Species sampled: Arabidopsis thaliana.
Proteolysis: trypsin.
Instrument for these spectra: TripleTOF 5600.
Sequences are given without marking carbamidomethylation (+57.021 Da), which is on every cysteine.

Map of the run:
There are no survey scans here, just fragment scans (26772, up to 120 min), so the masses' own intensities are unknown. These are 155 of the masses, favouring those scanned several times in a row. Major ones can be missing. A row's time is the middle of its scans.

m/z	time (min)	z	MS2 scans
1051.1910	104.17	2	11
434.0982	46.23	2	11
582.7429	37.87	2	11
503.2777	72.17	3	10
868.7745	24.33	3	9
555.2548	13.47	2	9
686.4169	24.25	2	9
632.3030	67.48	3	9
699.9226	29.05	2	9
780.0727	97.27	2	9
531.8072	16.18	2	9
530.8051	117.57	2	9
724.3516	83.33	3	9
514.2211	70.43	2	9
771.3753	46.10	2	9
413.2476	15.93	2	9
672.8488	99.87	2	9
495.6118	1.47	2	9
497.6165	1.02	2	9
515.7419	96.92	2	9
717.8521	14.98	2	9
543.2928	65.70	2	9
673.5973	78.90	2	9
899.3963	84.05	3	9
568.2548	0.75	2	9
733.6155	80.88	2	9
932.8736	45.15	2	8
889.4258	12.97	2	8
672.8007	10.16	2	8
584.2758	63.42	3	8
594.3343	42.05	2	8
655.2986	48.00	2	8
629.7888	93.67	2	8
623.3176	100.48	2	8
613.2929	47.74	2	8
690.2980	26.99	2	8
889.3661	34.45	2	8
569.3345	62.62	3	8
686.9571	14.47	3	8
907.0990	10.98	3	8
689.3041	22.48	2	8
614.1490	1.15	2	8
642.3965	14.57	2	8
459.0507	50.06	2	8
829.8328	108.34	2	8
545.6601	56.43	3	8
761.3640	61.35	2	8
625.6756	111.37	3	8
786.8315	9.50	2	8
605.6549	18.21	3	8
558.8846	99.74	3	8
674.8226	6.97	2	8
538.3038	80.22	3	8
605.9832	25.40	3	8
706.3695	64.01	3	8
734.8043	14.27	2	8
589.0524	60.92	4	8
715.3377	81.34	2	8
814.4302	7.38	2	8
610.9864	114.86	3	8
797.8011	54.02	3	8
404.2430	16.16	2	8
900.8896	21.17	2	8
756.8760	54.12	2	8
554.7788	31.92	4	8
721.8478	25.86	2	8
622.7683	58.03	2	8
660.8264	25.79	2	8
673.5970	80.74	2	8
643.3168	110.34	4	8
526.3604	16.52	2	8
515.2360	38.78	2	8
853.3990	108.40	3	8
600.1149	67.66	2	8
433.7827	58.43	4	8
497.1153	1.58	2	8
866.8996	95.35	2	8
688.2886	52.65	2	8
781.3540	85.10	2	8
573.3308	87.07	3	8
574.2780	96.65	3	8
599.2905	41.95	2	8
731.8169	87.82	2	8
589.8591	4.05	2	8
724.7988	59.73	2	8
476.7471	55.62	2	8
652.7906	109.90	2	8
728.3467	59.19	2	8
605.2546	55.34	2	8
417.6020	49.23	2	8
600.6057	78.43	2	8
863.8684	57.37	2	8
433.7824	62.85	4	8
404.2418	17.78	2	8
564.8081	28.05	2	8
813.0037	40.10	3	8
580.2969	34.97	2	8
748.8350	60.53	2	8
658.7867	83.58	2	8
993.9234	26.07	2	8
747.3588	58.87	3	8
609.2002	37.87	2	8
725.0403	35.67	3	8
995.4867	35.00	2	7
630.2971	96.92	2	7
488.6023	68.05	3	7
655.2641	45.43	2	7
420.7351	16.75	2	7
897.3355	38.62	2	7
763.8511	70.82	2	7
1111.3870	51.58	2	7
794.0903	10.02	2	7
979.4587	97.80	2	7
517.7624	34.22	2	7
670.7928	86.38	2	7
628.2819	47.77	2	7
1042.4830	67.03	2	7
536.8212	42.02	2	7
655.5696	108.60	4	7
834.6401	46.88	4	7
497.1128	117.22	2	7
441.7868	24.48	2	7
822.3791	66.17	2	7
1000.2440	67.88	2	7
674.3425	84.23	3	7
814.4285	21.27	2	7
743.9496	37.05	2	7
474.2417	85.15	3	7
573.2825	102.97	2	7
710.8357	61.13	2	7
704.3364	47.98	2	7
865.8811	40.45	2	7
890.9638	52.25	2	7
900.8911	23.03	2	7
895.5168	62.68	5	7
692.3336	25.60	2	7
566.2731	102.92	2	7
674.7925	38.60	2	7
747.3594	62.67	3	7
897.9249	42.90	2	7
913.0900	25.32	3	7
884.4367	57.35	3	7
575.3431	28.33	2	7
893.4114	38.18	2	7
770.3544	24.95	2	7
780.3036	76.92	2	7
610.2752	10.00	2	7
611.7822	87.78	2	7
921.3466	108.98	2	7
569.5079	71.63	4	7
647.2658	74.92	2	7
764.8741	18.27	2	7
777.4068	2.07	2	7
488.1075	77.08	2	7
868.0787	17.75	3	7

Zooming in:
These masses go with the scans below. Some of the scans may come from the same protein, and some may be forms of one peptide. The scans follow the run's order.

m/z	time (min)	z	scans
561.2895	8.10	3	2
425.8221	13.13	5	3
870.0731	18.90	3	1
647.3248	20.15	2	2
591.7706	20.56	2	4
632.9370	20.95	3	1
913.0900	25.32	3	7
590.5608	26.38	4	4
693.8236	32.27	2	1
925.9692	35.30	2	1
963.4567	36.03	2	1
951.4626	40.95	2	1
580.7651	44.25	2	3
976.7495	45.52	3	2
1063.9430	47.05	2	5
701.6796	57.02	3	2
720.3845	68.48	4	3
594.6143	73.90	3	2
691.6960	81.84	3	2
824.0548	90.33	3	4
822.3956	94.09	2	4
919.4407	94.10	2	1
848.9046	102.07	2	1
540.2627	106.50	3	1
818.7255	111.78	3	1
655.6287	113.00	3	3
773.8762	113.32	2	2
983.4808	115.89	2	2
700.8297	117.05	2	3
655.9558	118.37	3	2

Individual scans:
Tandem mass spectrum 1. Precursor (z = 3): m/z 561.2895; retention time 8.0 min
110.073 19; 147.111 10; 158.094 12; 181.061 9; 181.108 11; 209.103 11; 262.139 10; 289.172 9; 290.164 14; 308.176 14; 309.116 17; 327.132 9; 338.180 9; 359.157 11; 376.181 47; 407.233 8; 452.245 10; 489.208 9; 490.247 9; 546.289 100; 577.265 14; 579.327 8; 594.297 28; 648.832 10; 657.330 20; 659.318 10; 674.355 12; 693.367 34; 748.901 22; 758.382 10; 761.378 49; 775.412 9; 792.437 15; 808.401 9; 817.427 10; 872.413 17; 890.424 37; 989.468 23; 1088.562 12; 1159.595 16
Candidates:
* NATVHAVVESQGLNDK, probability 99%
Source protein: Large ribosomal subunit protein bL21c (RPL21, P51412)
Fragment annotation:
m/z 110.073: immonium H
m/z 147.111: y1
m/z 158.094: a2
m/z 181.108: int(HA-CO)
m/z 209.103: int(HA)
m/z 262.139: y2
m/z 338.180: b7-H2O 2+
m/z 359.157: y3-NH3
m/z 376.181: y3
m/z 452.245: b9-H2O 2+
m/z 546.289: y5
m/z 577.265: b6-NH3
m/z 594.297: b6
m/z 648.832: y12 2+
m/z 657.330: y6-NH3
m/z 674.355: y6
m/z 693.367: b7
m/z 761.378: y7
m/z 775.412: b8-NH3
m/z 792.437: b8
m/z 872.413: y8-H2O
m/z 890.424: y8
m/z 1088.562: y10
m/z 1159.595: y11

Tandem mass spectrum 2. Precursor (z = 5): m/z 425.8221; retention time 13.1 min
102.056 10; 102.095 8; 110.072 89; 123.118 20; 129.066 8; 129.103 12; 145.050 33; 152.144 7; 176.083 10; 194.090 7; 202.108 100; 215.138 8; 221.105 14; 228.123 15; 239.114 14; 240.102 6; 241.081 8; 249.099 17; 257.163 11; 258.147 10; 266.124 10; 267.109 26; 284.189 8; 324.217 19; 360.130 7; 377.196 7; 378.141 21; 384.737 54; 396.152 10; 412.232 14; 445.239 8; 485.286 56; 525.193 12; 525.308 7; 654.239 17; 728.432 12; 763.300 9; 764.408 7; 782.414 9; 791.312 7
Candidates:
* HEEEEHKPTLLEQLHQK, probability 90%
Source protein: Dehydrin ERD10 (ERD10, P42759)
Fragment annotation:
m/z 102.056: immonium E
m/z 110.072: immonium H
m/z 129.103: y1-H2O
m/z 239.114: a2
m/z 249.099: b2-H2O
m/z 257.163: y2-H2O
m/z 258.147: y2-NH3
m/z 267.109: b2
m/z 378.141: b3-H2O
m/z 396.152: b3
m/z 412.232: y3
m/z 525.193: b4
m/z 654.239: b5
m/z 764.408: y6-H2O
m/z 782.414: y6

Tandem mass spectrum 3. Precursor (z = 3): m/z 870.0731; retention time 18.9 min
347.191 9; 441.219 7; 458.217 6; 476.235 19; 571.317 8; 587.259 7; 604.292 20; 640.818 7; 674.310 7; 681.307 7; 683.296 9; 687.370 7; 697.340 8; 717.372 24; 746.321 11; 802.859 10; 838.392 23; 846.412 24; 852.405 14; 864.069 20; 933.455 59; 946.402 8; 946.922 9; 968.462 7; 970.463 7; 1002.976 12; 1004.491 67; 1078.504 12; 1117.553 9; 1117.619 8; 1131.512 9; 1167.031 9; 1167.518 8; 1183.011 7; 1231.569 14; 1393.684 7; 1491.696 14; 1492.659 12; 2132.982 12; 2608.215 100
Candidates:
* ILQSES(ph)FKEEGYLASELQEAEK, probability 95%
Source protein: Patellin-2 (PATL2, Q56ZI2)
Fragment annotation:
m/z 347.191: y3
m/z 458.217: y4-H2O
m/z 476.235: y4
m/z 571.317: b5
m/z 587.259: y5-NH3
m/z 604.292: y5
m/z 640.818: y11 2+
m/z 697.340: b12-H3PO4 2+
m/z 717.372: y6
m/z 746.321: b12 2+
m/z 802.859: b13 2+
m/z 838.392: b14 2+
m/z 846.412: y7
m/z 864.069: prec-H2O 3+
m/z 933.455: y8
m/z 970.463: y17-H3PO4 2+
m/z 1002.976: b17 2+
m/z 1004.491: y9
m/z 1078.504: y19-H3PO4 2+
m/z 1117.553: y10
m/z 1131.512: b19 2+
m/z 1167.031: b20 2+
m/z 1183.011: y20-NH3 2+
m/z 1231.569: b21 2+
m/z 1393.684: b12-H3PO4
m/z 2132.982: b18
m/z 2608.215: prec

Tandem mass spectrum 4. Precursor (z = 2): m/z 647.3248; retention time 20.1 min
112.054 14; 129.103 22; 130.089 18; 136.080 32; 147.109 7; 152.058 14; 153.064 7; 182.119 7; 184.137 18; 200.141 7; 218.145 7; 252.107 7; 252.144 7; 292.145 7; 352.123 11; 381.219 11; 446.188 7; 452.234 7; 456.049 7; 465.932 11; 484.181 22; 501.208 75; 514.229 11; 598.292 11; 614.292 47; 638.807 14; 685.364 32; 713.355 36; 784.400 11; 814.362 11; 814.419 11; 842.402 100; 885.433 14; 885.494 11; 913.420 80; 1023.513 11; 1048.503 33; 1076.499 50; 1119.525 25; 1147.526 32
Candidates:
* NRDDLVEAYAK, probability 99%
Source protein: hypothetical protein (AT9943_LOCUS17657, A0A7G2F3V5)
Fragment annotation:
m/z 129.103: y1-H2O
m/z 130.089: y1-NH3
m/z 200.141: y2-H2O
m/z 381.219: y3
m/z 484.181: b4-NH3
m/z 501.208: b4
m/z 614.292: b5
m/z 638.807: prec-NH3 2+
m/z 685.364: a6
m/z 713.355: b6
m/z 842.402: b7
m/z 913.420: b8
m/z 1023.513: y9
m/z 1048.503: a9
m/z 1076.499: b9
m/z 1147.526: b10

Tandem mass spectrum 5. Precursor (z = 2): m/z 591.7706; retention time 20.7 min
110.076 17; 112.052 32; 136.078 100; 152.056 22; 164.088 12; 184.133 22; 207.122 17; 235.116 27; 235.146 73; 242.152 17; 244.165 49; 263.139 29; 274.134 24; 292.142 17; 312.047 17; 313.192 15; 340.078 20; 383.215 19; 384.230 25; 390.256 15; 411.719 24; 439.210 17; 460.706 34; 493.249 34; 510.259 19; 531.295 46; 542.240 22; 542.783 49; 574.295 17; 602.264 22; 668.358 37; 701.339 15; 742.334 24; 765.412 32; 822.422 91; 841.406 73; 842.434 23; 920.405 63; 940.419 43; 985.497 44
Candidates:
* VYGPHFAS(ph)PK, probability 99%
Source protein: Glutathione S-transferase F9 (GSTF9, O80852)
Fragment annotation:
m/z 136.078: immonium Y
m/z 235.146: a2
m/z 244.165: y2
m/z 263.139: b2
m/z 292.142: int(GPH)
m/z 411.719: y8-H3PO4 2+
m/z 439.210: int(GPHF)
m/z 460.706: y8 2+
m/z 493.249: y9-H3PO4 2+
m/z 531.295: y5-H3PO4
m/z 542.240: y9 2+
m/z 542.783: prec-H3PO4 2+
m/z 668.358: y6-H3PO4
m/z 701.339: b6
m/z 765.412: y7-H3PO4
m/z 822.422: y8-H3PO4
m/z 841.406: b8-H3PO4
m/z 920.405: y8
m/z 985.497: y9-H3PO4

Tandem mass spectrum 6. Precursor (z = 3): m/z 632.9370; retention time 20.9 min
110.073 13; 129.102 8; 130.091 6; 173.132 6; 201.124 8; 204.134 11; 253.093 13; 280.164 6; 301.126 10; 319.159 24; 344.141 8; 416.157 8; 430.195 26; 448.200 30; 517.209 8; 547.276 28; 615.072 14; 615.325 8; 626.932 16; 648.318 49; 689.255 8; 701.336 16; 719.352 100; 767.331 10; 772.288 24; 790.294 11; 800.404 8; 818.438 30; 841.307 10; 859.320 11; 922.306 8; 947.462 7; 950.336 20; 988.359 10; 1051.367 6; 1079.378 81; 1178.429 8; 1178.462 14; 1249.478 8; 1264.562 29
Candidates:
* DTYHDGTCEVATVEDGK, probability 99%
Source protein: Villin-4 (VLN4, O65570)
Fragment annotation:
m/z 110.073: immonium H
m/z 129.102: y1-H2O
m/z 201.124: int(TV)
m/z 204.134: y2
m/z 253.093: int(HD)
m/z 319.159: y3
m/z 416.157: int(YHD)
m/z 430.195: y4-H2O
m/z 448.200: y4
m/z 517.209: b4
m/z 547.276: y5
m/z 626.932: prec-H2O 3+
m/z 648.318: y6
m/z 689.255: b6
m/z 701.336: y7-H2O
m/z 719.352: y7
m/z 772.288: b7-H2O
m/z 790.294: b7
m/z 800.404: y8-H2O
m/z 818.438: y8
m/z 947.462: y9
m/z 950.336: b8
m/z 1079.378: b9
m/z 1178.429: b10
m/z 1249.478: b11

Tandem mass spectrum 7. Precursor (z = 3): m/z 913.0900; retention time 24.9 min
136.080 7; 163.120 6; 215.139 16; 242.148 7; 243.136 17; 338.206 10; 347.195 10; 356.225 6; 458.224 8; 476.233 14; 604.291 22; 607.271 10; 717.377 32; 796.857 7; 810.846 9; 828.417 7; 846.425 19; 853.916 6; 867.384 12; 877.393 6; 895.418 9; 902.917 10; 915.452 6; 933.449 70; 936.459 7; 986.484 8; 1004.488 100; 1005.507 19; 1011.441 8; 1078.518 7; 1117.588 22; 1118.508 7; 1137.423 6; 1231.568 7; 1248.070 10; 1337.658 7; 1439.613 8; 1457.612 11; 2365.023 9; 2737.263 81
Relative to scan 3, the neutral mass is about 129.05 Da heavier. Recurring here: scan 3's y3, y4, y5, y6, y7, y8 and y9. Shifted by that mass, divided by the ion's charge: that scan's b12 2+ to 810.846 (b13 2+ here), b13 2+ to 867.384 (b14 2+ here), b14 2+ to 902.917 (b15 2+ here), b20 2+ to 1231.568 (b21 2+ here).
Candidates:
* EILQSES(ph)FKEEGYLASELQEAEK, probability 50%
* EILQS(ph)ESFKEEGYLASELQEAEK, probability 50%
The doubt is over which residue is modified.
Source protein: Patellin-2 (PATL2, Q56ZI2)
Fragment annotation under the best match:
m/z 215.139: a2
m/z 242.148: int(LQ)
m/z 243.136: b2
m/z 338.206: b3-H2O
m/z 347.195: y3
m/z 458.224: y4-H2O
m/z 476.233: y4
m/z 604.291: y5
m/z 717.377: y6
m/z 810.846: b13 2+
m/z 828.417: y7-H2O
m/z 846.425: y7
m/z 853.916: b15-H3PO4 2+
m/z 867.384: b14 2+
m/z 902.917: b15 2+
m/z 915.452: y8-H2O
m/z 933.449: y8
m/z 986.484: y9-H2O
m/z 1004.488: y9
m/z 1078.518: y19-H3PO4 2+
m/z 1117.588: y10
m/z 1118.508: y19-H2O 2+
m/z 1231.568: b21 2+
m/z 1248.070: y21 2+
m/z 1337.658: y12
m/z 1439.613: b12-H2O
m/z 1457.612: b12
m/z 2365.023: y20-NH3
m/z 2737.263: prec

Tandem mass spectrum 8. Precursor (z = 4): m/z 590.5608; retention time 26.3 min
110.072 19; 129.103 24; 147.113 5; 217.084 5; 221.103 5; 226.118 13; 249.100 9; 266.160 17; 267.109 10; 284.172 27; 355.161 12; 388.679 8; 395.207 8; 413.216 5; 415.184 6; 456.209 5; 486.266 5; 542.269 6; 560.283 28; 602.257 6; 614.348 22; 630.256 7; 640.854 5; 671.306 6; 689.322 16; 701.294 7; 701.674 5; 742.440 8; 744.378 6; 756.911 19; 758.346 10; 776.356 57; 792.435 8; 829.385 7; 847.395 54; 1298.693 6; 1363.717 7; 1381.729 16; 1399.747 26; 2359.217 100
Candidates:
* KKEEVKPQETTTLASEFEHK, probability 99%
Source protein: Dehydrin ERD10 (ERD10, P42759)
Fragment annotation:
m/z 110.072: immonium H
m/z 129.103: b2 2+
m/z 147.113: y1
m/z 226.118: int(PQ)
m/z 249.100: int(EH-H2O)
m/z 266.160: y2-H2O
m/z 267.109: int(EH)
m/z 284.172: y2
m/z 355.161: int(PQE)
m/z 388.679: y6 2+
m/z 395.207: y3-H2O
m/z 413.216: y3
m/z 456.209: int(PQET)
m/z 542.269: y4-H2O
m/z 560.283: y4
m/z 614.348: b5
m/z 640.854: b11-H2O 2+
m/z 671.306: y5-H2O
m/z 689.322: y5
m/z 701.674: y18 3+
m/z 742.440: b6
m/z 744.378: y19 3+
m/z 756.911: b13 2+
m/z 758.346: y6-H2O
m/z 776.356: y6
m/z 792.435: b14 2+
m/z 829.385: y7-H2O
m/z 847.395: y7
m/z 1298.693: b11
m/z 1381.729: b12-H2O
m/z 1399.747: b12
m/z 2359.217: prec

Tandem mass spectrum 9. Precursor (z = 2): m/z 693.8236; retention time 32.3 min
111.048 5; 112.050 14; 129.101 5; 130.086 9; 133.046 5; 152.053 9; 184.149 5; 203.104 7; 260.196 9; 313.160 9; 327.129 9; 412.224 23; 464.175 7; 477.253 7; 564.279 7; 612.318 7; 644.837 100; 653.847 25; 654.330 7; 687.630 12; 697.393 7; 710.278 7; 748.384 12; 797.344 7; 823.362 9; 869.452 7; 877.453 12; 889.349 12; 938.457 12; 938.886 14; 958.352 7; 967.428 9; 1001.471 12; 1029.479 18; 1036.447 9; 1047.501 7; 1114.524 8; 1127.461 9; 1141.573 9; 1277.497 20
Candidates:
* SRS(ph)VEALSGCLK, probability 75%
* S(ph)RSVEALSGCLK, probability 25%
The doubt is over which residue is modified.
Source protein: Pyruvate kinase (At3g52990, Q94KE3)
Fragment annotation under the best match:
m/z 129.101: y1-H2O
m/z 130.086: y1-NH3
m/z 260.196: y2
m/z 313.160: b3-H3PO4
m/z 412.224: b4-H3PO4
m/z 477.253: y4
m/z 564.279: y5
m/z 612.318: b6-H3PO4
m/z 644.837: prec-H3PO4 2+
m/z 710.278: b6
m/z 823.362: b7
m/z 869.452: b9-H3PO4
m/z 877.453: y8
m/z 967.428: b9
m/z 1029.479: b10-H3PO4
m/z 1127.461: b10

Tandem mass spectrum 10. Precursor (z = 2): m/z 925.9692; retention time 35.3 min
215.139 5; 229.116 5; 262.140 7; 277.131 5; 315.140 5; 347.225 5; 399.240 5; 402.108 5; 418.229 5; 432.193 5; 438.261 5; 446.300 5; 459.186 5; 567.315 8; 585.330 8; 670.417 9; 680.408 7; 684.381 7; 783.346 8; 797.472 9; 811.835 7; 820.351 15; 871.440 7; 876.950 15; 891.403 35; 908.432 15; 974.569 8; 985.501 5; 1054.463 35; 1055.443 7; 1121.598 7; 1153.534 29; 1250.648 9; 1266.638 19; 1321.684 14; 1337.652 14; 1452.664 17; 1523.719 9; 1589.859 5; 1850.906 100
Candidates:
* LTLADALVYACNQGVDK, probability 99%
Source protein: Leucine aminopeptidase 1 (LAP1, P30184) (or a close relative)
Fragment annotation:
m/z 215.139: b2
m/z 262.140: y2
m/z 418.229: y4
m/z 567.315: b6-H2O
m/z 585.330: b6
m/z 680.408: b7-H2O
m/z 797.472: b8
m/z 820.351: y7
m/z 891.403: y8
m/z 1054.463: y9
m/z 1153.534: y10
m/z 1337.652: y12
m/z 1452.664: y13
m/z 1523.719: y14

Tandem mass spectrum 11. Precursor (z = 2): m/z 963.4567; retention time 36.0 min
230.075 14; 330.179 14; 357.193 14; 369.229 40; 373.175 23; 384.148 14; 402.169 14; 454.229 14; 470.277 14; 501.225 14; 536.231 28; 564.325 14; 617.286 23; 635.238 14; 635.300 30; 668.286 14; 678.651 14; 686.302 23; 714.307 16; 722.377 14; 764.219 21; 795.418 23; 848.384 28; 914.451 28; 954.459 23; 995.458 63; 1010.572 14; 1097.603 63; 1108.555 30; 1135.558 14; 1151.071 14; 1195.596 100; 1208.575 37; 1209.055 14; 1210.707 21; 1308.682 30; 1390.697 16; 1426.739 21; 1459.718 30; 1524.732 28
Candidates:
* NDTASEISLFNVVS(ph)PPR, probability 99%
Source protein: Phospholipase-like protein (PEARLI 4) family protein (AXX17_At2g11980, A0A178VYY8)
Fragment annotation:
m/z 230.075: b2
m/z 369.229: y3
m/z 384.148: b4-H2O
m/z 402.169: b4
m/z 536.231: y4
m/z 617.286: y5-H2O
m/z 635.300: y5
m/z 714.307: b7-NH3
m/z 914.451: prec-H3PO4 2+
m/z 954.459: prec-H2O 2+
m/z 995.458: y8
m/z 1010.572: y9-H3PO4
m/z 1097.603: y10-H3PO4
m/z 1108.555: y9
m/z 1195.596: y10
m/z 1210.707: y11-H3PO4
m/z 1308.682: y11
m/z 1390.697: b13
m/z 1459.718: b14-H3PO4
m/z 1524.732: y13

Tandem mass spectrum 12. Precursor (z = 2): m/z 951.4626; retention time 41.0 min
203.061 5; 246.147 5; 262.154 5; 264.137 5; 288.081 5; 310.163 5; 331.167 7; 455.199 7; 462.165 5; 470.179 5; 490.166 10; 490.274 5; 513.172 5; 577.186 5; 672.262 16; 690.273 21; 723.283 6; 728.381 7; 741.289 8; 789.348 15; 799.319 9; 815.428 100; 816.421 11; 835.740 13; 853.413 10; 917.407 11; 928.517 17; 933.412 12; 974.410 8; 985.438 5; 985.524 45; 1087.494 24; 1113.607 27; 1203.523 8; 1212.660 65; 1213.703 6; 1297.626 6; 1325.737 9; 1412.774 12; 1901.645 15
Candidates:
* RYM(ox)GT(ph)IVGISDLDPLR, probability 55%
* RY(ph)M(ox)GTIVGISDLDPLR, probability 35%
The doubt is over which residue is modified.
Source protein: Auxin response factor 5 (ARF5, P93024)
Fragment annotation under the best match:
m/z 728.381: y6
m/z 815.428: y7
m/z 917.407: b7
m/z 928.517: y8
m/z 974.410: b8
m/z 985.524: y9
m/z 1087.494: b9

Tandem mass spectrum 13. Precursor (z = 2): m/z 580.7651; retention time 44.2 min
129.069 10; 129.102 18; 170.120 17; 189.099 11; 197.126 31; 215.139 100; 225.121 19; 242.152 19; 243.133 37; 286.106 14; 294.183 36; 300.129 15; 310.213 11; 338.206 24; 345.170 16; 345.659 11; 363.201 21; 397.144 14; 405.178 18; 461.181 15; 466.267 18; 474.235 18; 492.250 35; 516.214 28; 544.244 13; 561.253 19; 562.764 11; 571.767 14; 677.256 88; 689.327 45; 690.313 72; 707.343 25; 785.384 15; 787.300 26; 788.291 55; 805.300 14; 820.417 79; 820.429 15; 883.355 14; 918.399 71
Candidates:
* EILQSES(ph)FK, probability 99%
Source protein: Patellin-2 (PATL2, Q56ZI2)
Fragment annotation:
m/z 129.102: y1-H2O
m/z 215.139: a2
m/z 225.121: b2-H2O
m/z 242.152: int(LQ)
m/z 243.133: b2
m/z 294.183: y2
m/z 338.206: b3-H2O
m/z 363.201: y3-H3PO4
m/z 461.181: y3
m/z 466.267: b4-H2O
m/z 492.250: y4-H3PO4
m/z 571.767: prec-H2O 2+
m/z 677.256: y5
m/z 707.343: y6-H3PO4
m/z 787.300: y6-H2O
m/z 788.291: y6-NH3
m/z 820.417: y7-H3PO4
m/z 918.399: y7

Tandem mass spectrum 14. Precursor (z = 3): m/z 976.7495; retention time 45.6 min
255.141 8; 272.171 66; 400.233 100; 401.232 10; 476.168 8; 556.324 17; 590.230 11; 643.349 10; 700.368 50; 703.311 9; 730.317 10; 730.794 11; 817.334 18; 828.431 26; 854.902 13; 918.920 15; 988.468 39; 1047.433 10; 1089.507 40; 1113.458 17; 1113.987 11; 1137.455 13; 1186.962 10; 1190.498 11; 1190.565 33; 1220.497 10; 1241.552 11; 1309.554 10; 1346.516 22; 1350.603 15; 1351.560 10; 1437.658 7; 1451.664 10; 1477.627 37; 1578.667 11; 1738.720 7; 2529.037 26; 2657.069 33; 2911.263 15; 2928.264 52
Candidates:
* EVSNCINCDGAGSLTCTTCQGSGVQPR, probability 99%
Source protein: Protein disulfide-isomerase LQY1, chloroplastic (LQY1, Q8GSJ6)
Fragment annotation:
m/z 255.141: y2-NH3
m/z 272.171: y2
m/z 400.233: y3
m/z 556.324: y5
m/z 590.230: b5
m/z 643.349: y6
m/z 700.368: y7
m/z 703.311: b6
m/z 828.431: y8
m/z 854.902: y16 2+
m/z 918.920: y18 2+
m/z 988.468: y9
m/z 1047.433: y20-H2O 2+
m/z 1089.507: y10
m/z 1113.458: y21 2+
m/z 1190.565: y11
m/z 1220.497: b11
m/z 1346.516: b13-H2O
m/z 1350.603: y12
m/z 1451.664: y13
m/z 1477.627: b14
m/z 1578.667: b15
m/z 1738.720: b16
m/z 2529.037: b24
m/z 2657.069: b25
m/z 2928.264: prec

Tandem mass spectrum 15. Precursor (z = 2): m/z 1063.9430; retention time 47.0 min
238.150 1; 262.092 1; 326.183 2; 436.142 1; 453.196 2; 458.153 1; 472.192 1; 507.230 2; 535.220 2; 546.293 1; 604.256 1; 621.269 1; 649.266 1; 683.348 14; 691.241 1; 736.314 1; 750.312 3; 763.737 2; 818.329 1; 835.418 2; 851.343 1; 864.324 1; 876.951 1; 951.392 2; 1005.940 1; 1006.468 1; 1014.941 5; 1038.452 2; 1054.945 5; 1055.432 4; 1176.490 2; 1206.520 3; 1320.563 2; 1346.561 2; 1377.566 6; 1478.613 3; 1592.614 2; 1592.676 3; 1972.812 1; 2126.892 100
Candidates:
* SSM(ox)NVNTGGGPASTS(ph)PPYGIH, probability 80%
* SSM(ox)NVNTGGGPAST(ph)SPPYGIH, probability 5%
The doubt is over which residue is modified.
Source protein: Protein indeterminate-domain 5, chloroplastic (IDD5, Q9ZUL3)
Fragment annotation under the best match:
m/z 326.183: y3
m/z 436.142: b4
m/z 535.220: b5
m/z 621.269: a6
m/z 649.266: b6
m/z 683.348: y6
m/z 750.312: b7
m/z 951.392: y8
m/z 1014.941: prec-H3PO4 2+
m/z 1054.945: prec-H2O 2+
m/z 1055.432: prec-NH3 2+
m/z 1176.490: b13
m/z 1206.520: y11
m/z 1320.563: y13
m/z 1346.561: b15-H3PO4
m/z 1377.566: y14
m/z 1478.613: y15
m/z 1592.676: y16
m/z 2126.892: prec

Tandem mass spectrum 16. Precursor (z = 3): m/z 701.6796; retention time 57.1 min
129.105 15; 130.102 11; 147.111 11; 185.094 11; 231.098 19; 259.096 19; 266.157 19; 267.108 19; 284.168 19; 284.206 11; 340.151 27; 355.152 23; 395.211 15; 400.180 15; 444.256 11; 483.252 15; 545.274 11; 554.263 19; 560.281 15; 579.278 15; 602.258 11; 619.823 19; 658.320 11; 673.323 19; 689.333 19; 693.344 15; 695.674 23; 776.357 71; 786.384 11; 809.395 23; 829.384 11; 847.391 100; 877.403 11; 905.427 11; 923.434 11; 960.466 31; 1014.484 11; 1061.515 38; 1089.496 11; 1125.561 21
Against scan 8, this peptide measures about 256.20 Da lighter. Recurring here: that scan's y1, y2, y4, y5, y6 and y7.
Candidates:
* EEVKPQETTTLASEFEHK, probability 99%
Source protein: Dehydrin ERD10 (ERD10, P42759)
Fragment annotation:
m/z 147.111: y1
m/z 231.098: a2
m/z 259.096: b2
m/z 267.108: int(EH)
m/z 284.168: y2
m/z 340.151: b3-H2O
m/z 395.211: y3-H2O
m/z 483.252: int(KPQE)
m/z 560.281: y4
m/z 619.823: b11-H2O 2+
m/z 689.333: y5
m/z 693.344: b6-H2O
m/z 695.674: prec-H2O 3+
m/z 776.357: y6
m/z 809.395: y14 2+
m/z 829.384: y7-H2O
m/z 847.391: y7
m/z 923.434: b8-H2O
m/z 960.466: y8
m/z 1061.515: y9
m/z 1125.561: b10-H2O

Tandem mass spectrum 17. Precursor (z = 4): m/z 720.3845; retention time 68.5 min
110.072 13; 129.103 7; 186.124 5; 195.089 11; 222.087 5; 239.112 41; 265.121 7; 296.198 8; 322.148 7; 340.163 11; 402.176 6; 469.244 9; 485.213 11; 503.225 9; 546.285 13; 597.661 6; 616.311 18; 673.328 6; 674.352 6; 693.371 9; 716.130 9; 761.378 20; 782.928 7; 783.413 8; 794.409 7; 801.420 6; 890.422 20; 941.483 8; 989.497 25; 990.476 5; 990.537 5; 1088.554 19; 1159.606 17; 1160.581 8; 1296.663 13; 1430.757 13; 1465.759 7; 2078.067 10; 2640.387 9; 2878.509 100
Against scan 1, this peptide measures about 1196.66 Da heavier. Shared peaks include scan 1's y5, y6, y7, y8, y10 and y11.
Candidates:
* THTYIGKPVVTNATVHAVVESQGLNDK, probability 99%
Source protein: Large ribosomal subunit protein bL21c (RPL21, P51412)
Fragment annotation:
m/z 110.072: immonium H
m/z 129.103: y1-H2O
m/z 186.124: int(GK)
m/z 239.112: b2
m/z 265.121: int(TY)
m/z 296.198: int(PVV)
m/z 322.148: b3-H2O
m/z 340.163: b3
m/z 402.176: int(HTY)
m/z 485.213: b4-H2O
m/z 503.225: b4
m/z 546.285: y5
m/z 597.661: b17 3+
m/z 616.311: b5
m/z 673.328: b6
m/z 674.352: y6
m/z 693.371: y20 3+
m/z 716.130: prec-NH3 4+
m/z 761.378: y7
m/z 782.928: b15-H2O 2+
m/z 783.413: b7-H2O
m/z 801.420: b7
m/z 890.422: y8
m/z 941.483: y18 2+
m/z 989.497: y9
m/z 1088.554: y10
m/z 1159.606: y11
m/z 1296.663: y12
m/z 1465.759: b14-H2O
m/z 2078.067: y20
m/z 2640.387: y25
m/z 2878.509: prec

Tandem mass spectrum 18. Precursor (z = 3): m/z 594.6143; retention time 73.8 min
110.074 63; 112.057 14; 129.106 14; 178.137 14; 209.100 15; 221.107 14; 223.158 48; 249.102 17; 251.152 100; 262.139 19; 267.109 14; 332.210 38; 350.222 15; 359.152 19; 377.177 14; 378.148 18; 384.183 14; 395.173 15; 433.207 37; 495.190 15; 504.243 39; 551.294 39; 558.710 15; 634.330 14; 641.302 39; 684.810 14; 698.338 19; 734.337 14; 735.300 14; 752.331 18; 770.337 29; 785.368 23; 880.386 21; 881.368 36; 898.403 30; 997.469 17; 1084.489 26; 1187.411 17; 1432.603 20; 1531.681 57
Candidates:
* HLVGSGM(ox)SVQEHAGNDK, probability 99%
Source protein: Ran-binding protein 1 homolog b (RANBP1B, Q8RWG8)
Fragment annotation:
m/z 110.074: immonium H
m/z 223.158: a2
m/z 251.152: b2
m/z 262.139: y2
m/z 267.109: int(EH)
m/z 332.210: b3-H2O
m/z 350.222: b3
m/z 359.152: y3-NH3
m/z 384.183: b8-H2O 2+
m/z 433.207: y4
m/z 504.243: y5
m/z 551.294: b6
m/z 634.330: b7-CH4SO
m/z 641.302: y6
m/z 698.338: b7
m/z 752.331: y7-H2O
m/z 770.337: y7
m/z 785.368: b8
m/z 880.386: y8-H2O
m/z 881.368: y8-NH3
m/z 898.403: y8
m/z 997.469: y9
m/z 1084.489: y10
m/z 1432.603: y14
m/z 1531.681: y15

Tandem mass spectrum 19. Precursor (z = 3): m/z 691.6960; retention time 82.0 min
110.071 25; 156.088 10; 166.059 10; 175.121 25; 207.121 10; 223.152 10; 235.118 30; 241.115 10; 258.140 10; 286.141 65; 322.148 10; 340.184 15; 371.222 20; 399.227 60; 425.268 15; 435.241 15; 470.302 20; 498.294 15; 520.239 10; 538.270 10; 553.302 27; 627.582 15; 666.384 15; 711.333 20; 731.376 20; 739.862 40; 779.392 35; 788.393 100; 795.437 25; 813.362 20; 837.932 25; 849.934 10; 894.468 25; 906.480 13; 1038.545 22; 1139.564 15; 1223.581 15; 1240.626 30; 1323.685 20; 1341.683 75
Candidates:
* N(deam)GLLVPHTTTDQELQHLR, probability 90%
Source protein: Eukaryotic translation initiation factor 6-2 (EIF6-2, Q9M060)
Fragment annotation:
m/z 110.071: immonium H
m/z 175.121: y1
m/z 235.118: int(PH)
m/z 258.140: a3
m/z 286.141: b3
m/z 399.227: b4
m/z 425.268: y3
m/z 470.302: a5
m/z 498.294: b5
m/z 739.862: y12 2+
m/z 779.392: y13-H2O 2+
m/z 788.393: y13 2+
m/z 795.437: y6
m/z 837.932: y14 2+
m/z 894.468: y15 2+
m/z 906.480: y7-NH3
m/z 1038.545: y8
m/z 1139.564: y9
m/z 1223.581: y10-NH3
m/z 1240.626: y10
m/z 1323.685: y11-H2O
m/z 1341.683: y11

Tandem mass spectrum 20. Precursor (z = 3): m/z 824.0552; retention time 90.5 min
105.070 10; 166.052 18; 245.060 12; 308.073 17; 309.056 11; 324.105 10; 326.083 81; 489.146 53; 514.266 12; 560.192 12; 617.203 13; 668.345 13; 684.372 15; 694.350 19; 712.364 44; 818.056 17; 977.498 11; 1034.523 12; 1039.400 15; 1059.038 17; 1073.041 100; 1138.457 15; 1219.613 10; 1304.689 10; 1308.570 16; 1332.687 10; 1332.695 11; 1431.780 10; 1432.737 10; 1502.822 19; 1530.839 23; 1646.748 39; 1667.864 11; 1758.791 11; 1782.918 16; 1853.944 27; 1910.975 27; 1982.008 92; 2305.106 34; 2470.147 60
Candidates:
* DRELPTPPQGAGLVVHDAGAYCM(ox), probability 99%
Source protein: Diaminopimelate decarboxylase 1, chloroplastic (LYSA1, Q949X7) (or a close relative)
Fragment annotation:
m/z 166.052: y1
m/z 308.073: y2-H2O
m/z 326.083: y2
m/z 489.146: y3
m/z 514.266: b4
m/z 560.192: y4
m/z 617.203: y5
m/z 684.372: a6
m/z 694.350: b6-H2O
m/z 712.364: b6
m/z 818.056: prec-H2O 3+
m/z 1034.523: b9
m/z 1039.400: y9
m/z 1073.041: b21 2+
m/z 1138.457: y10
m/z 1219.613: b12
m/z 1304.689: a13
m/z 1308.570: y12
m/z 1332.687: b13
m/z 1431.780: b14
m/z 1502.822: a15
m/z 1530.839: b15
m/z 1667.864: b16
m/z 1758.791: y17
m/z 1782.918: b17
m/z 1853.944: b18
m/z 1910.975: b19
m/z 1982.008: b20
m/z 2305.106: b22
m/z 2470.147: prec

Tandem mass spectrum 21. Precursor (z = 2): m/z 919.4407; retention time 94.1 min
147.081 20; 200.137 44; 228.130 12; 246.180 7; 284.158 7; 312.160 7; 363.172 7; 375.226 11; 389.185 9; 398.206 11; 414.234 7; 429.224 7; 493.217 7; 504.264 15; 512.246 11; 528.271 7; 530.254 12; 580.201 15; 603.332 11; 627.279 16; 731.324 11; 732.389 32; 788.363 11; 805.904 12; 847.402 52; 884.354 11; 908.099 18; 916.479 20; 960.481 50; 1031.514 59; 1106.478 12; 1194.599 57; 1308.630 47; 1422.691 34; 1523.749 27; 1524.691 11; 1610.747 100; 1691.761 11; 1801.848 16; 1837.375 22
Candidates:
* NISTNNYALDEVEEVK, probability 99%
Source protein: Photosystem I reaction center subunit IV B, chloroplastic (PSAE2, Q9S714)
Fragment annotation:
m/z 200.137: a2
m/z 228.130: b2
m/z 246.180: y2
m/z 375.226: y3
m/z 398.206: b4-H2O
m/z 504.264: y4
m/z 512.246: b5-H2O
m/z 530.254: b5
m/z 603.332: y5
m/z 627.279: b6-NH3
m/z 732.389: y6
m/z 847.402: y7
m/z 960.481: y8
m/z 1031.514: y9
m/z 1194.599: y10
m/z 1308.630: y11
m/z 1422.691: y12
m/z 1523.749: y13
m/z 1610.747: y14
m/z 1691.761: b15

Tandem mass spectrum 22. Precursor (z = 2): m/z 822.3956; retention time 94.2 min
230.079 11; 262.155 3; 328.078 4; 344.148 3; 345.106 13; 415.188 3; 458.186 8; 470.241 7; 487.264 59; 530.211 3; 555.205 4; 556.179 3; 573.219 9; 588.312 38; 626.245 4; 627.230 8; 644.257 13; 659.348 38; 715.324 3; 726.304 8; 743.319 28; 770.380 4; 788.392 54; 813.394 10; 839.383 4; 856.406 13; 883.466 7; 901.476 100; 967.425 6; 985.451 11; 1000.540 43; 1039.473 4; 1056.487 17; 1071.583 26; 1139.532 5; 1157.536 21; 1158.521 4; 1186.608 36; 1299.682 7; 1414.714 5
Candidates:
* NDDLDAVLEATPQSR, probability 99%
Source protein: hypothetical protein (AT9943_LOCUS1391, A0A7G2DTK3)
Fragment annotation:
m/z 230.079: b2
m/z 262.155: y2
m/z 328.078: b3-NH3
m/z 344.148: int(DDL)
m/z 345.106: b3
m/z 458.186: b4
m/z 470.241: y4-NH3
m/z 487.264: y4
m/z 555.205: b5-H2O
m/z 573.219: b5
m/z 588.312: y5
m/z 626.245: b6-H2O
m/z 627.230: b6-NH3
m/z 644.257: b6
m/z 659.348: y6
m/z 715.324: a7
m/z 726.304: b7-NH3
m/z 743.319: b7
m/z 770.380: y7-H2O
m/z 788.392: y7
m/z 813.394: prec-H2O 2+
m/z 839.383: b8-NH3
m/z 856.406: b8
m/z 883.466: y8-H2O
m/z 901.476: y8
m/z 985.451: b9
m/z 1000.540: y9
m/z 1039.473: b10-NH3
m/z 1056.487: b10
m/z 1071.583: y10
m/z 1139.532: b11-H2O
m/z 1157.536: b11
m/z 1186.608: y11
m/z 1299.682: y12
m/z 1414.714: y13

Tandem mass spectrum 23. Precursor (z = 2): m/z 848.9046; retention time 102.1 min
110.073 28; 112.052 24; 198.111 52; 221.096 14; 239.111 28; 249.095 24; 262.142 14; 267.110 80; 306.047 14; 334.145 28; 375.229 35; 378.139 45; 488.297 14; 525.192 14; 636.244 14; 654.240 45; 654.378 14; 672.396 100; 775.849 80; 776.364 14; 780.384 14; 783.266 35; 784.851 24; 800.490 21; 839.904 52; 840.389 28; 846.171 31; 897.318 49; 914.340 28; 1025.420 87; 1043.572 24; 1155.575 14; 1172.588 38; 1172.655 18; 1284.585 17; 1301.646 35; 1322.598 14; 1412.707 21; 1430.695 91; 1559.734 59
Candidates:
* HEEEEENKPSLLDK, probability 99%
Source protein: Dehydrin ERD10 (ERD10, P42759)
Fragment annotation:
m/z 110.073: immonium H
m/z 239.111: a2
m/z 249.095: b2-H2O
m/z 262.142: y2
m/z 267.110: b2
m/z 375.229: y3
m/z 378.139: b3-H2O
m/z 525.192: b4
m/z 654.240: b5
m/z 654.378: y6-H2O
m/z 672.396: y6
m/z 775.849: b13 2+
m/z 780.384: y13 2+
m/z 783.266: b6
m/z 800.490: y7
m/z 839.904: prec-H2O 2+
m/z 840.389: prec-NH3 2+
m/z 897.318: b7
m/z 1025.420: b8
m/z 1043.572: y9
m/z 1155.575: y10-NH3
m/z 1301.646: y11
m/z 1322.598: b11
m/z 1412.707: y12-H2O
m/z 1430.695: y12
m/z 1559.734: y13

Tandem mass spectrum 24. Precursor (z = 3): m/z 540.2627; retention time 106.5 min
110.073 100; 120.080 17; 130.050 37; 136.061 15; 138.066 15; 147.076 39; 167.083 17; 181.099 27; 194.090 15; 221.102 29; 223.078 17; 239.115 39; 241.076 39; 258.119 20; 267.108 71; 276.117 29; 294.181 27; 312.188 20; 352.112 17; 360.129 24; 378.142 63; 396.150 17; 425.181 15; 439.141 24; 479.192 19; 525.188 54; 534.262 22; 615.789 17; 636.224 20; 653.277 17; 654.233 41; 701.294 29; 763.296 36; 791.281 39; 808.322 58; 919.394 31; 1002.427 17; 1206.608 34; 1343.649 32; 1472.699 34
Relative to scan 2, this peptide measures about 506.31 Da lighter. Shared peaks include that scan's b2, b3, b4 and b5.
Candidates:
* HEEEEHKPTLLEQ, probability 99%
Source protein: Dehydrin ERD10 (ERD10, P42759)
Fragment annotation:
m/z 110.073: immonium H
m/z 130.050: y1-NH3
m/z 147.076: y1
m/z 239.115: a2
m/z 267.108: b2
m/z 276.117: y2
m/z 378.142: b3-H2O
m/z 396.150: b3
m/z 525.188: b4
m/z 534.262: prec-H2O 3+
m/z 615.789: b10 2+
m/z 636.224: b5-H2O
m/z 654.233: b5
m/z 763.296: a6
m/z 791.281: b6
m/z 919.394: b7
m/z 1206.608: y10-NH3
m/z 1343.649: b11
m/z 1472.699: b12

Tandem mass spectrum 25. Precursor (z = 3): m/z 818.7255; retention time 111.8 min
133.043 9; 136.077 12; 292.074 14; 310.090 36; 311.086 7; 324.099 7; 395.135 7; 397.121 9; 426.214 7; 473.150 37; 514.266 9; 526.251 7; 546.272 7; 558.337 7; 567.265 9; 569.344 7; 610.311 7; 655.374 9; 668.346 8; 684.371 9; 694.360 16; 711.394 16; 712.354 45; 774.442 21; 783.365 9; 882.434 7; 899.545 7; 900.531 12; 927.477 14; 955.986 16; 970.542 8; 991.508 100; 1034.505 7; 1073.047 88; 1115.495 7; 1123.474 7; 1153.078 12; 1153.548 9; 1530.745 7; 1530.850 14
Compared with scan 20, this peptide measures about 15.99 Da lighter. Shared peaks include scan 20's b4, b6, b15 and b21 2+. Shifted by that mass: scan 20's y2 to 310.090, y3 to 473.150.
Candidates:
* DRELPTPPQGAGLVVHDAGAYCM, probability 90%
Source protein: Diaminopimelate decarboxylase 1, chloroplastic (LYSA1, Q949X7) (or a close relative)
Fragment annotation:
m/z 133.043: immonium C(cam)
m/z 136.077: immonium Y
m/z 310.090: y2
m/z 473.150: y3
m/z 514.266: b4
m/z 546.272: b10 2+
m/z 610.311: b12 2+
m/z 684.371: a6
m/z 694.360: b6-H2O
m/z 712.354: b6
m/z 927.477: b18 2+
m/z 955.986: b19 2+
m/z 991.508: b20 2+
m/z 1073.047: b21 2+
m/z 1153.078: b22 2+
m/z 1530.850: b15

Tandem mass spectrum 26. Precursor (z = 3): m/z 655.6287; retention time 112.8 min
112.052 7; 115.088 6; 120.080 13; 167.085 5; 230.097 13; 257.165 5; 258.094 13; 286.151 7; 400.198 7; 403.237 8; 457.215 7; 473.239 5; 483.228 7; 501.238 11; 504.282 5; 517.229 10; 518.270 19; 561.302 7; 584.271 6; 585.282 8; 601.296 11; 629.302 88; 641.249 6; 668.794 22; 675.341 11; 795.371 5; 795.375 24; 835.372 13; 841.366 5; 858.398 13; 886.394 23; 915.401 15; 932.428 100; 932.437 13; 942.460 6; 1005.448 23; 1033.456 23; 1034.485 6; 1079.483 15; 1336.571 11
Candidates:
* RENTQPCFPCNGTGAQK, probability 99%
Source protein: Protein disulfide-isomerase LQY1, chloroplastic (LQY1, Q8GSJ6)
Fragment annotation:
m/z 120.080: immonium F
m/z 230.097: int(PC-CO)
m/z 258.094: int(PC)
m/z 286.151: b2
m/z 400.198: b3
m/z 403.237: y4
m/z 483.228: b4-H2O
m/z 501.238: b4
m/z 504.282: y5
m/z 517.229: b8 2+
m/z 561.302: y6
m/z 629.302: b5
m/z 668.794: y12 2+
m/z 675.341: y7
m/z 835.372: y8
m/z 886.394: b7
m/z 915.401: y9-NH3
m/z 932.428: y9
m/z 1033.456: b8
m/z 1079.483: y10
m/z 1336.571: y12

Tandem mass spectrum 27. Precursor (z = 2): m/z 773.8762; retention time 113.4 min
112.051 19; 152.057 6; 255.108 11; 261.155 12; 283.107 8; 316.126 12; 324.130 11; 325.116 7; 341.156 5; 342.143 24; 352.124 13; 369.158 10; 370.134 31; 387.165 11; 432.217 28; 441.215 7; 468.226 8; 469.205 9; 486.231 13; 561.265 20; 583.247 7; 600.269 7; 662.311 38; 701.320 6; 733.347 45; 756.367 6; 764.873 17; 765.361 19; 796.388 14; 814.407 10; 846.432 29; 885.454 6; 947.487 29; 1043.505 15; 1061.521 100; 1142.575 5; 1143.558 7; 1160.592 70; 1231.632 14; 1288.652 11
Candidates:
* SGNGAVNTLATEGNNK, probability 99%
Source protein: Fasciclin-like arabinogalactan protein 2 (FLA2, Q9SU13)
Fragment annotation:
m/z 261.155: y2
m/z 316.126: b4
m/z 369.158: b5-H2O
m/z 370.134: b5-NH3
m/z 387.165: b5
m/z 432.217: y4
m/z 468.226: b6-H2O
m/z 469.205: b6-NH3
m/z 486.231: b6
m/z 561.265: y5
m/z 583.247: b7-NH3
m/z 600.269: b7
m/z 662.311: y6
m/z 701.320: b8
m/z 733.347: y7
m/z 764.873: prec-H2O 2+
m/z 765.361: prec-NH3 2+
m/z 796.388: b9-H2O
m/z 814.407: b9
m/z 846.432: y8
m/z 885.454: b10
m/z 947.487: y9
m/z 1043.505: y10-H2O
m/z 1061.521: y10
m/z 1142.575: y11-H2O
m/z 1143.558: y11-NH3
m/z 1160.592: y11
m/z 1231.632: y12
m/z 1288.652: y13

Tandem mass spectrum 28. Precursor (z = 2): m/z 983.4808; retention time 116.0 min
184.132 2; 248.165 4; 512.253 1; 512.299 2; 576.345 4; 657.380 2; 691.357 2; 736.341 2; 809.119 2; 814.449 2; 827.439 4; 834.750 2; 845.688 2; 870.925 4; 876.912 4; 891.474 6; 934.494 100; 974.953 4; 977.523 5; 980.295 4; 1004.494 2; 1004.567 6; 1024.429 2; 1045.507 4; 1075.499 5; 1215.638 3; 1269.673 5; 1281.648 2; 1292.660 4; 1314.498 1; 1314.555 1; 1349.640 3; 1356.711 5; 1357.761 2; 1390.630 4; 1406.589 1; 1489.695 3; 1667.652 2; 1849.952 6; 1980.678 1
Candidates:
* TIS(ph)DISHQISIDNTLTK, probability 70%
* T(ph)ISDISHQISIDNTLTK, probability 30%
The doubt is over which residue is modified.
Source protein: hypothetical protein (At5g25840, A0A178UEC1)
Fragment annotation under the best match:
m/z 248.165: y2
m/z 576.345: y5
m/z 691.357: y6
m/z 827.439: y15-H3PO4 2+
m/z 891.474: y8
m/z 934.494: prec-H3PO4 2+
m/z 974.953: prec-NH3 2+
m/z 977.523: b9-H3PO4
m/z 1004.567: y9
m/z 1075.499: b9
m/z 1269.673: y11
m/z 1292.660: b12-H3PO4
m/z 1356.711: y12
m/z 1390.630: b12

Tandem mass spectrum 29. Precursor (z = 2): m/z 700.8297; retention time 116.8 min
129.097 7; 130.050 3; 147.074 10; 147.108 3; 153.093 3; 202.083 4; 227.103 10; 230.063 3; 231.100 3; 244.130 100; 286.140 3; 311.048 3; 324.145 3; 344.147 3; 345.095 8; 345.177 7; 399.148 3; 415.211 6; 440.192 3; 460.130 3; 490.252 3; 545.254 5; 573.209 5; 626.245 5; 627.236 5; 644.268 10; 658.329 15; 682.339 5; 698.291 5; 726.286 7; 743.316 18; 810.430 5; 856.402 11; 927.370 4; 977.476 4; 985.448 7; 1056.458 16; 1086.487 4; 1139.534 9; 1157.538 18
Compared with scan 22, this peptide measures about 243.13 Da lighter. Recurring here: that scan's b5, b7, b8, b9 and b11. Shifted by that mass: scan 22's y4 to 244.130 (y2 here), y5 to 345.177 (y3 here), y7 to 545.254 (y5 here), y8 to 658.329 (y6 here).
Candidates:
* NDDLDAVLEATPQ, probability 99%
Source protein: hypothetical protein (AT9943_LOCUS1391, A0A7G2DTK3)
Fragment annotation:
m/z 130.050: y1-NH3
m/z 147.074: y1
m/z 202.083: a2
m/z 227.103: y2-NH3
m/z 244.130: y2
m/z 286.140: int(DAV)
m/z 345.177: y3
m/z 545.254: y5
m/z 573.209: b5
m/z 626.245: b6-H2O
m/z 627.236: b6-NH3
m/z 658.329: y6
m/z 726.286: b7-NH3
m/z 743.316: b7
m/z 810.430: y8-H2O
m/z 856.402: b8
m/z 985.448: b9
m/z 1139.534: b11-H2O
m/z 1157.538: b11

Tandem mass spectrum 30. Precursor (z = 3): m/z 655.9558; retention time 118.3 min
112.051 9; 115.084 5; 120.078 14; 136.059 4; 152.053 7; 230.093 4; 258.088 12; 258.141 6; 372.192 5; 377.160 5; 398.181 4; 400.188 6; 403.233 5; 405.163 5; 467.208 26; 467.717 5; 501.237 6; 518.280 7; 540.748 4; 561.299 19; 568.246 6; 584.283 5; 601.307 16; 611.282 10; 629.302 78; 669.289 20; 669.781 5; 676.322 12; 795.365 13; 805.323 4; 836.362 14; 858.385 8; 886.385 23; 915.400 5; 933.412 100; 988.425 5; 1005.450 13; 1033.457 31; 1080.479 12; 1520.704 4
Compared with scan 26, the neutral mass is about 0.98 Da heavier. Shared peaks include scan 26's b3, b4, b5, b7, b8, y4 and y6. Moved by the same mass, divided by the ion's charge: that scan's y7 to 676.322, y8 to 836.362, y9 to 933.412, y10 to 1080.479, y12 2+ to 669.289.
Candidates:
* RENTQPCFPCN(deam)GTGAQK, probability 99%
Source protein: Protein disulfide-isomerase LQY1, chloroplastic (LQY1, Q8GSJ6)
Fragment annotation:
m/z 120.078: immonium F
m/z 258.141: y2-NH3
m/z 372.192: a3
m/z 400.188: b3
m/z 403.233: y4
m/z 405.163: int(PCF)
m/z 467.208: y9 2+
m/z 501.237: b4
m/z 540.748: y10 2+
m/z 561.299: y6
m/z 601.307: a5
m/z 611.282: b5-H2O
m/z 629.302: b5
m/z 669.289: y12 2+
m/z 676.322: y7
m/z 836.362: y8
m/z 858.385: a7
m/z 886.385: b7
m/z 915.400: y9-H2O
m/z 933.412: y9
m/z 1033.457: b8
m/z 1080.479: y10

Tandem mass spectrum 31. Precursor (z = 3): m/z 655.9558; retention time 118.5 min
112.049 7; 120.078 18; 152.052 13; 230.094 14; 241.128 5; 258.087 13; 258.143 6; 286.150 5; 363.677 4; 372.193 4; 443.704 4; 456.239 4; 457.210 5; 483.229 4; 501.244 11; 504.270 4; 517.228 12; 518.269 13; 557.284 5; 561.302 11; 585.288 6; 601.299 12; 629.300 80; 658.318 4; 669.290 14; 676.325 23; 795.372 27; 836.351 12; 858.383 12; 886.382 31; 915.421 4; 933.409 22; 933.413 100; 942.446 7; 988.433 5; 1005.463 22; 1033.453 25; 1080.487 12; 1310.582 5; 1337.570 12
Same precursor as scan 30 and at about the same time. Shared peaks include that scan's b7, b8, y6, y7, y8, y9, y10 and y12 2+.
Candidates:
* RENTQPCFPCN(deam)GTGAQK, probability 98%
Source protein: Protein disulfide-isomerase LQY1, chloroplastic (LQY1, Q8GSJ6)
Fragment annotation:
m/z 120.078: immonium F
m/z 258.143: y2-NH3
m/z 286.150: b2
m/z 363.677: b6 2+
m/z 372.193: a3
m/z 443.704: b7 2+
m/z 483.229: b4-H2O
m/z 501.244: b4
m/z 504.270: y5
m/z 517.228: b8 2+
m/z 561.302: y6
m/z 629.300: b5
m/z 658.318: y7-H2O
m/z 669.290: y12 2+
m/z 676.325: y7
m/z 836.351: y8
m/z 858.383: a7
m/z 886.382: b7
m/z 933.409: y9
m/z 1005.463: a8
m/z 1033.453: b8
m/z 1080.487: y10
m/z 1337.570: y12

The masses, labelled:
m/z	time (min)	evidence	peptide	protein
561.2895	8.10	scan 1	NATVHAVVESQGLNDK	RPL21
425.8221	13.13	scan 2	HEEEEHKPTLLEQLHQK	ERD10
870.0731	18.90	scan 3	ILQSES(ph)FKEEGYLASELQEAEK	PATL2
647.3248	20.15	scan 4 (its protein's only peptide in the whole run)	NRDDLVEAYAK	hypothetical protein (A0A7G2F3V5) (rests on one peptide)
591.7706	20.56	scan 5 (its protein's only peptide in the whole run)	VYGPHFAS(ph)PK	GSTF9 (rests on one peptide)
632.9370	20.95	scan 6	DTYHDGTCEVATVEDGK	VLN4
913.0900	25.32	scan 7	EILQSES(ph)FKEEGYLASELQEAEK (site uncertain)	PATL2
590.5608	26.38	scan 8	KKEEVKPQETTTLASEFEHK	ERD10
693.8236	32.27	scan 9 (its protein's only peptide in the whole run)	SRS(ph)VEALSGCLK (site uncertain)	Pyruvate kinase (Q94KE3) (rests on one peptide)
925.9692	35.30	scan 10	LTLADALVYACNQGVDK	LAP1 (or a close relative)
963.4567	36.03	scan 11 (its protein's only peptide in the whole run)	NDTASEISLFNVVS(ph)PPR	Phospholipase-like protein (PEARLI 4) family protein (A0A178VYY8) (rests on one peptide)
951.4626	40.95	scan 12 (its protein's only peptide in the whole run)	RYM(ox)GT(ph)IVGISDLDPLR (site uncertain)	ARF5 (rests on one peptide)
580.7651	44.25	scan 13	EILQSES(ph)FK	PATL2
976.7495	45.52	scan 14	EVSNCINCDGAGSLTCTTCQGSGVQPR	LQY1
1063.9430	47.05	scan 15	SSM(ox)NVNTGGGPASTS(ph)PPYGIH (site uncertain)	IDD5
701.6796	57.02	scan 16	EEVKPQETTTLASEFEHK	ERD10
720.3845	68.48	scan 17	THTYIGKPVVTNATVHAVVESQGLNDK	RPL21
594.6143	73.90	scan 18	HLVGSGM(ox)SVQEHAGNDK	RANBP1B
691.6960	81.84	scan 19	N(deam)GLLVPHTTTDQELQHLR	EIF6-2
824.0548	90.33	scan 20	DRELPTPPQGAGLVVHDAGAYCM(ox)	LYSA1 (or a close relative)
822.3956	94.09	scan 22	NDDLDAVLEATPQSR	hypothetical protein (A0A7G2DTK3)
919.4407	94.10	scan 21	NISTNNYALDEVEEVK	PSAE2
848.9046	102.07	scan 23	HEEEEENKPSLLDK	ERD10
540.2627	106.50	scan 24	HEEEEHKPTLLEQ	ERD10
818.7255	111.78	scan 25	DRELPTPPQGAGLVVHDAGAYCM	LYSA1 (or a close relative)
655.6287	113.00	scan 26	RENTQPCFPCNGTGAQK	LQY1
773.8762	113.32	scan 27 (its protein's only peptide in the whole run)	SGNGAVNTLATEGNNK	FLA2 (rests on one peptide)
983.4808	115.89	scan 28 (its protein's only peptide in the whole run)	TIS(ph)DISHQISIDNTLTK (site uncertain)	hypothetical protein (A0A178UEC1) (rests on one peptide)
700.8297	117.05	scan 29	NDDLDAVLEATPQ	hypothetical protein (A0A7G2DTK3)
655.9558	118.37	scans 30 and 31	RENTQPCFPCN(deam)GTGAQK	LQY1

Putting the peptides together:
- Scans 1 and 17: 2 peptides of Large ribosomal subunit protein bL21c (RPL21, P51412). These scans cover residues 145-171 of its 220 residues.
- Scans 2, 8, 16, 23 and 24: 5 peptides of Dehydrin ERD10 (ERD10, P42759). These scans cover residues 38-57 and 70-100 of its 260 residues.
- Scans 3, 7 and 13: 3 peptides of Patellin-2 (PATL2, Q56ZI2). These scans cover residues 73-95 of its 683 residues.
- Scans 14, 26, 30 and 31: 2 peptides of Protein disulfide-isomerase LQY1, chloroplastic (LQY1, Q8GSJ6). These scans cover residues 81-97 and 117-143 of its 154 residues.
- Scans 22 and 29: 2 peptides of hypothetical protein (AT9943_LOCUS1391, A0A7G2DTK3). These scans cover residues 100-114 of its 404 residues.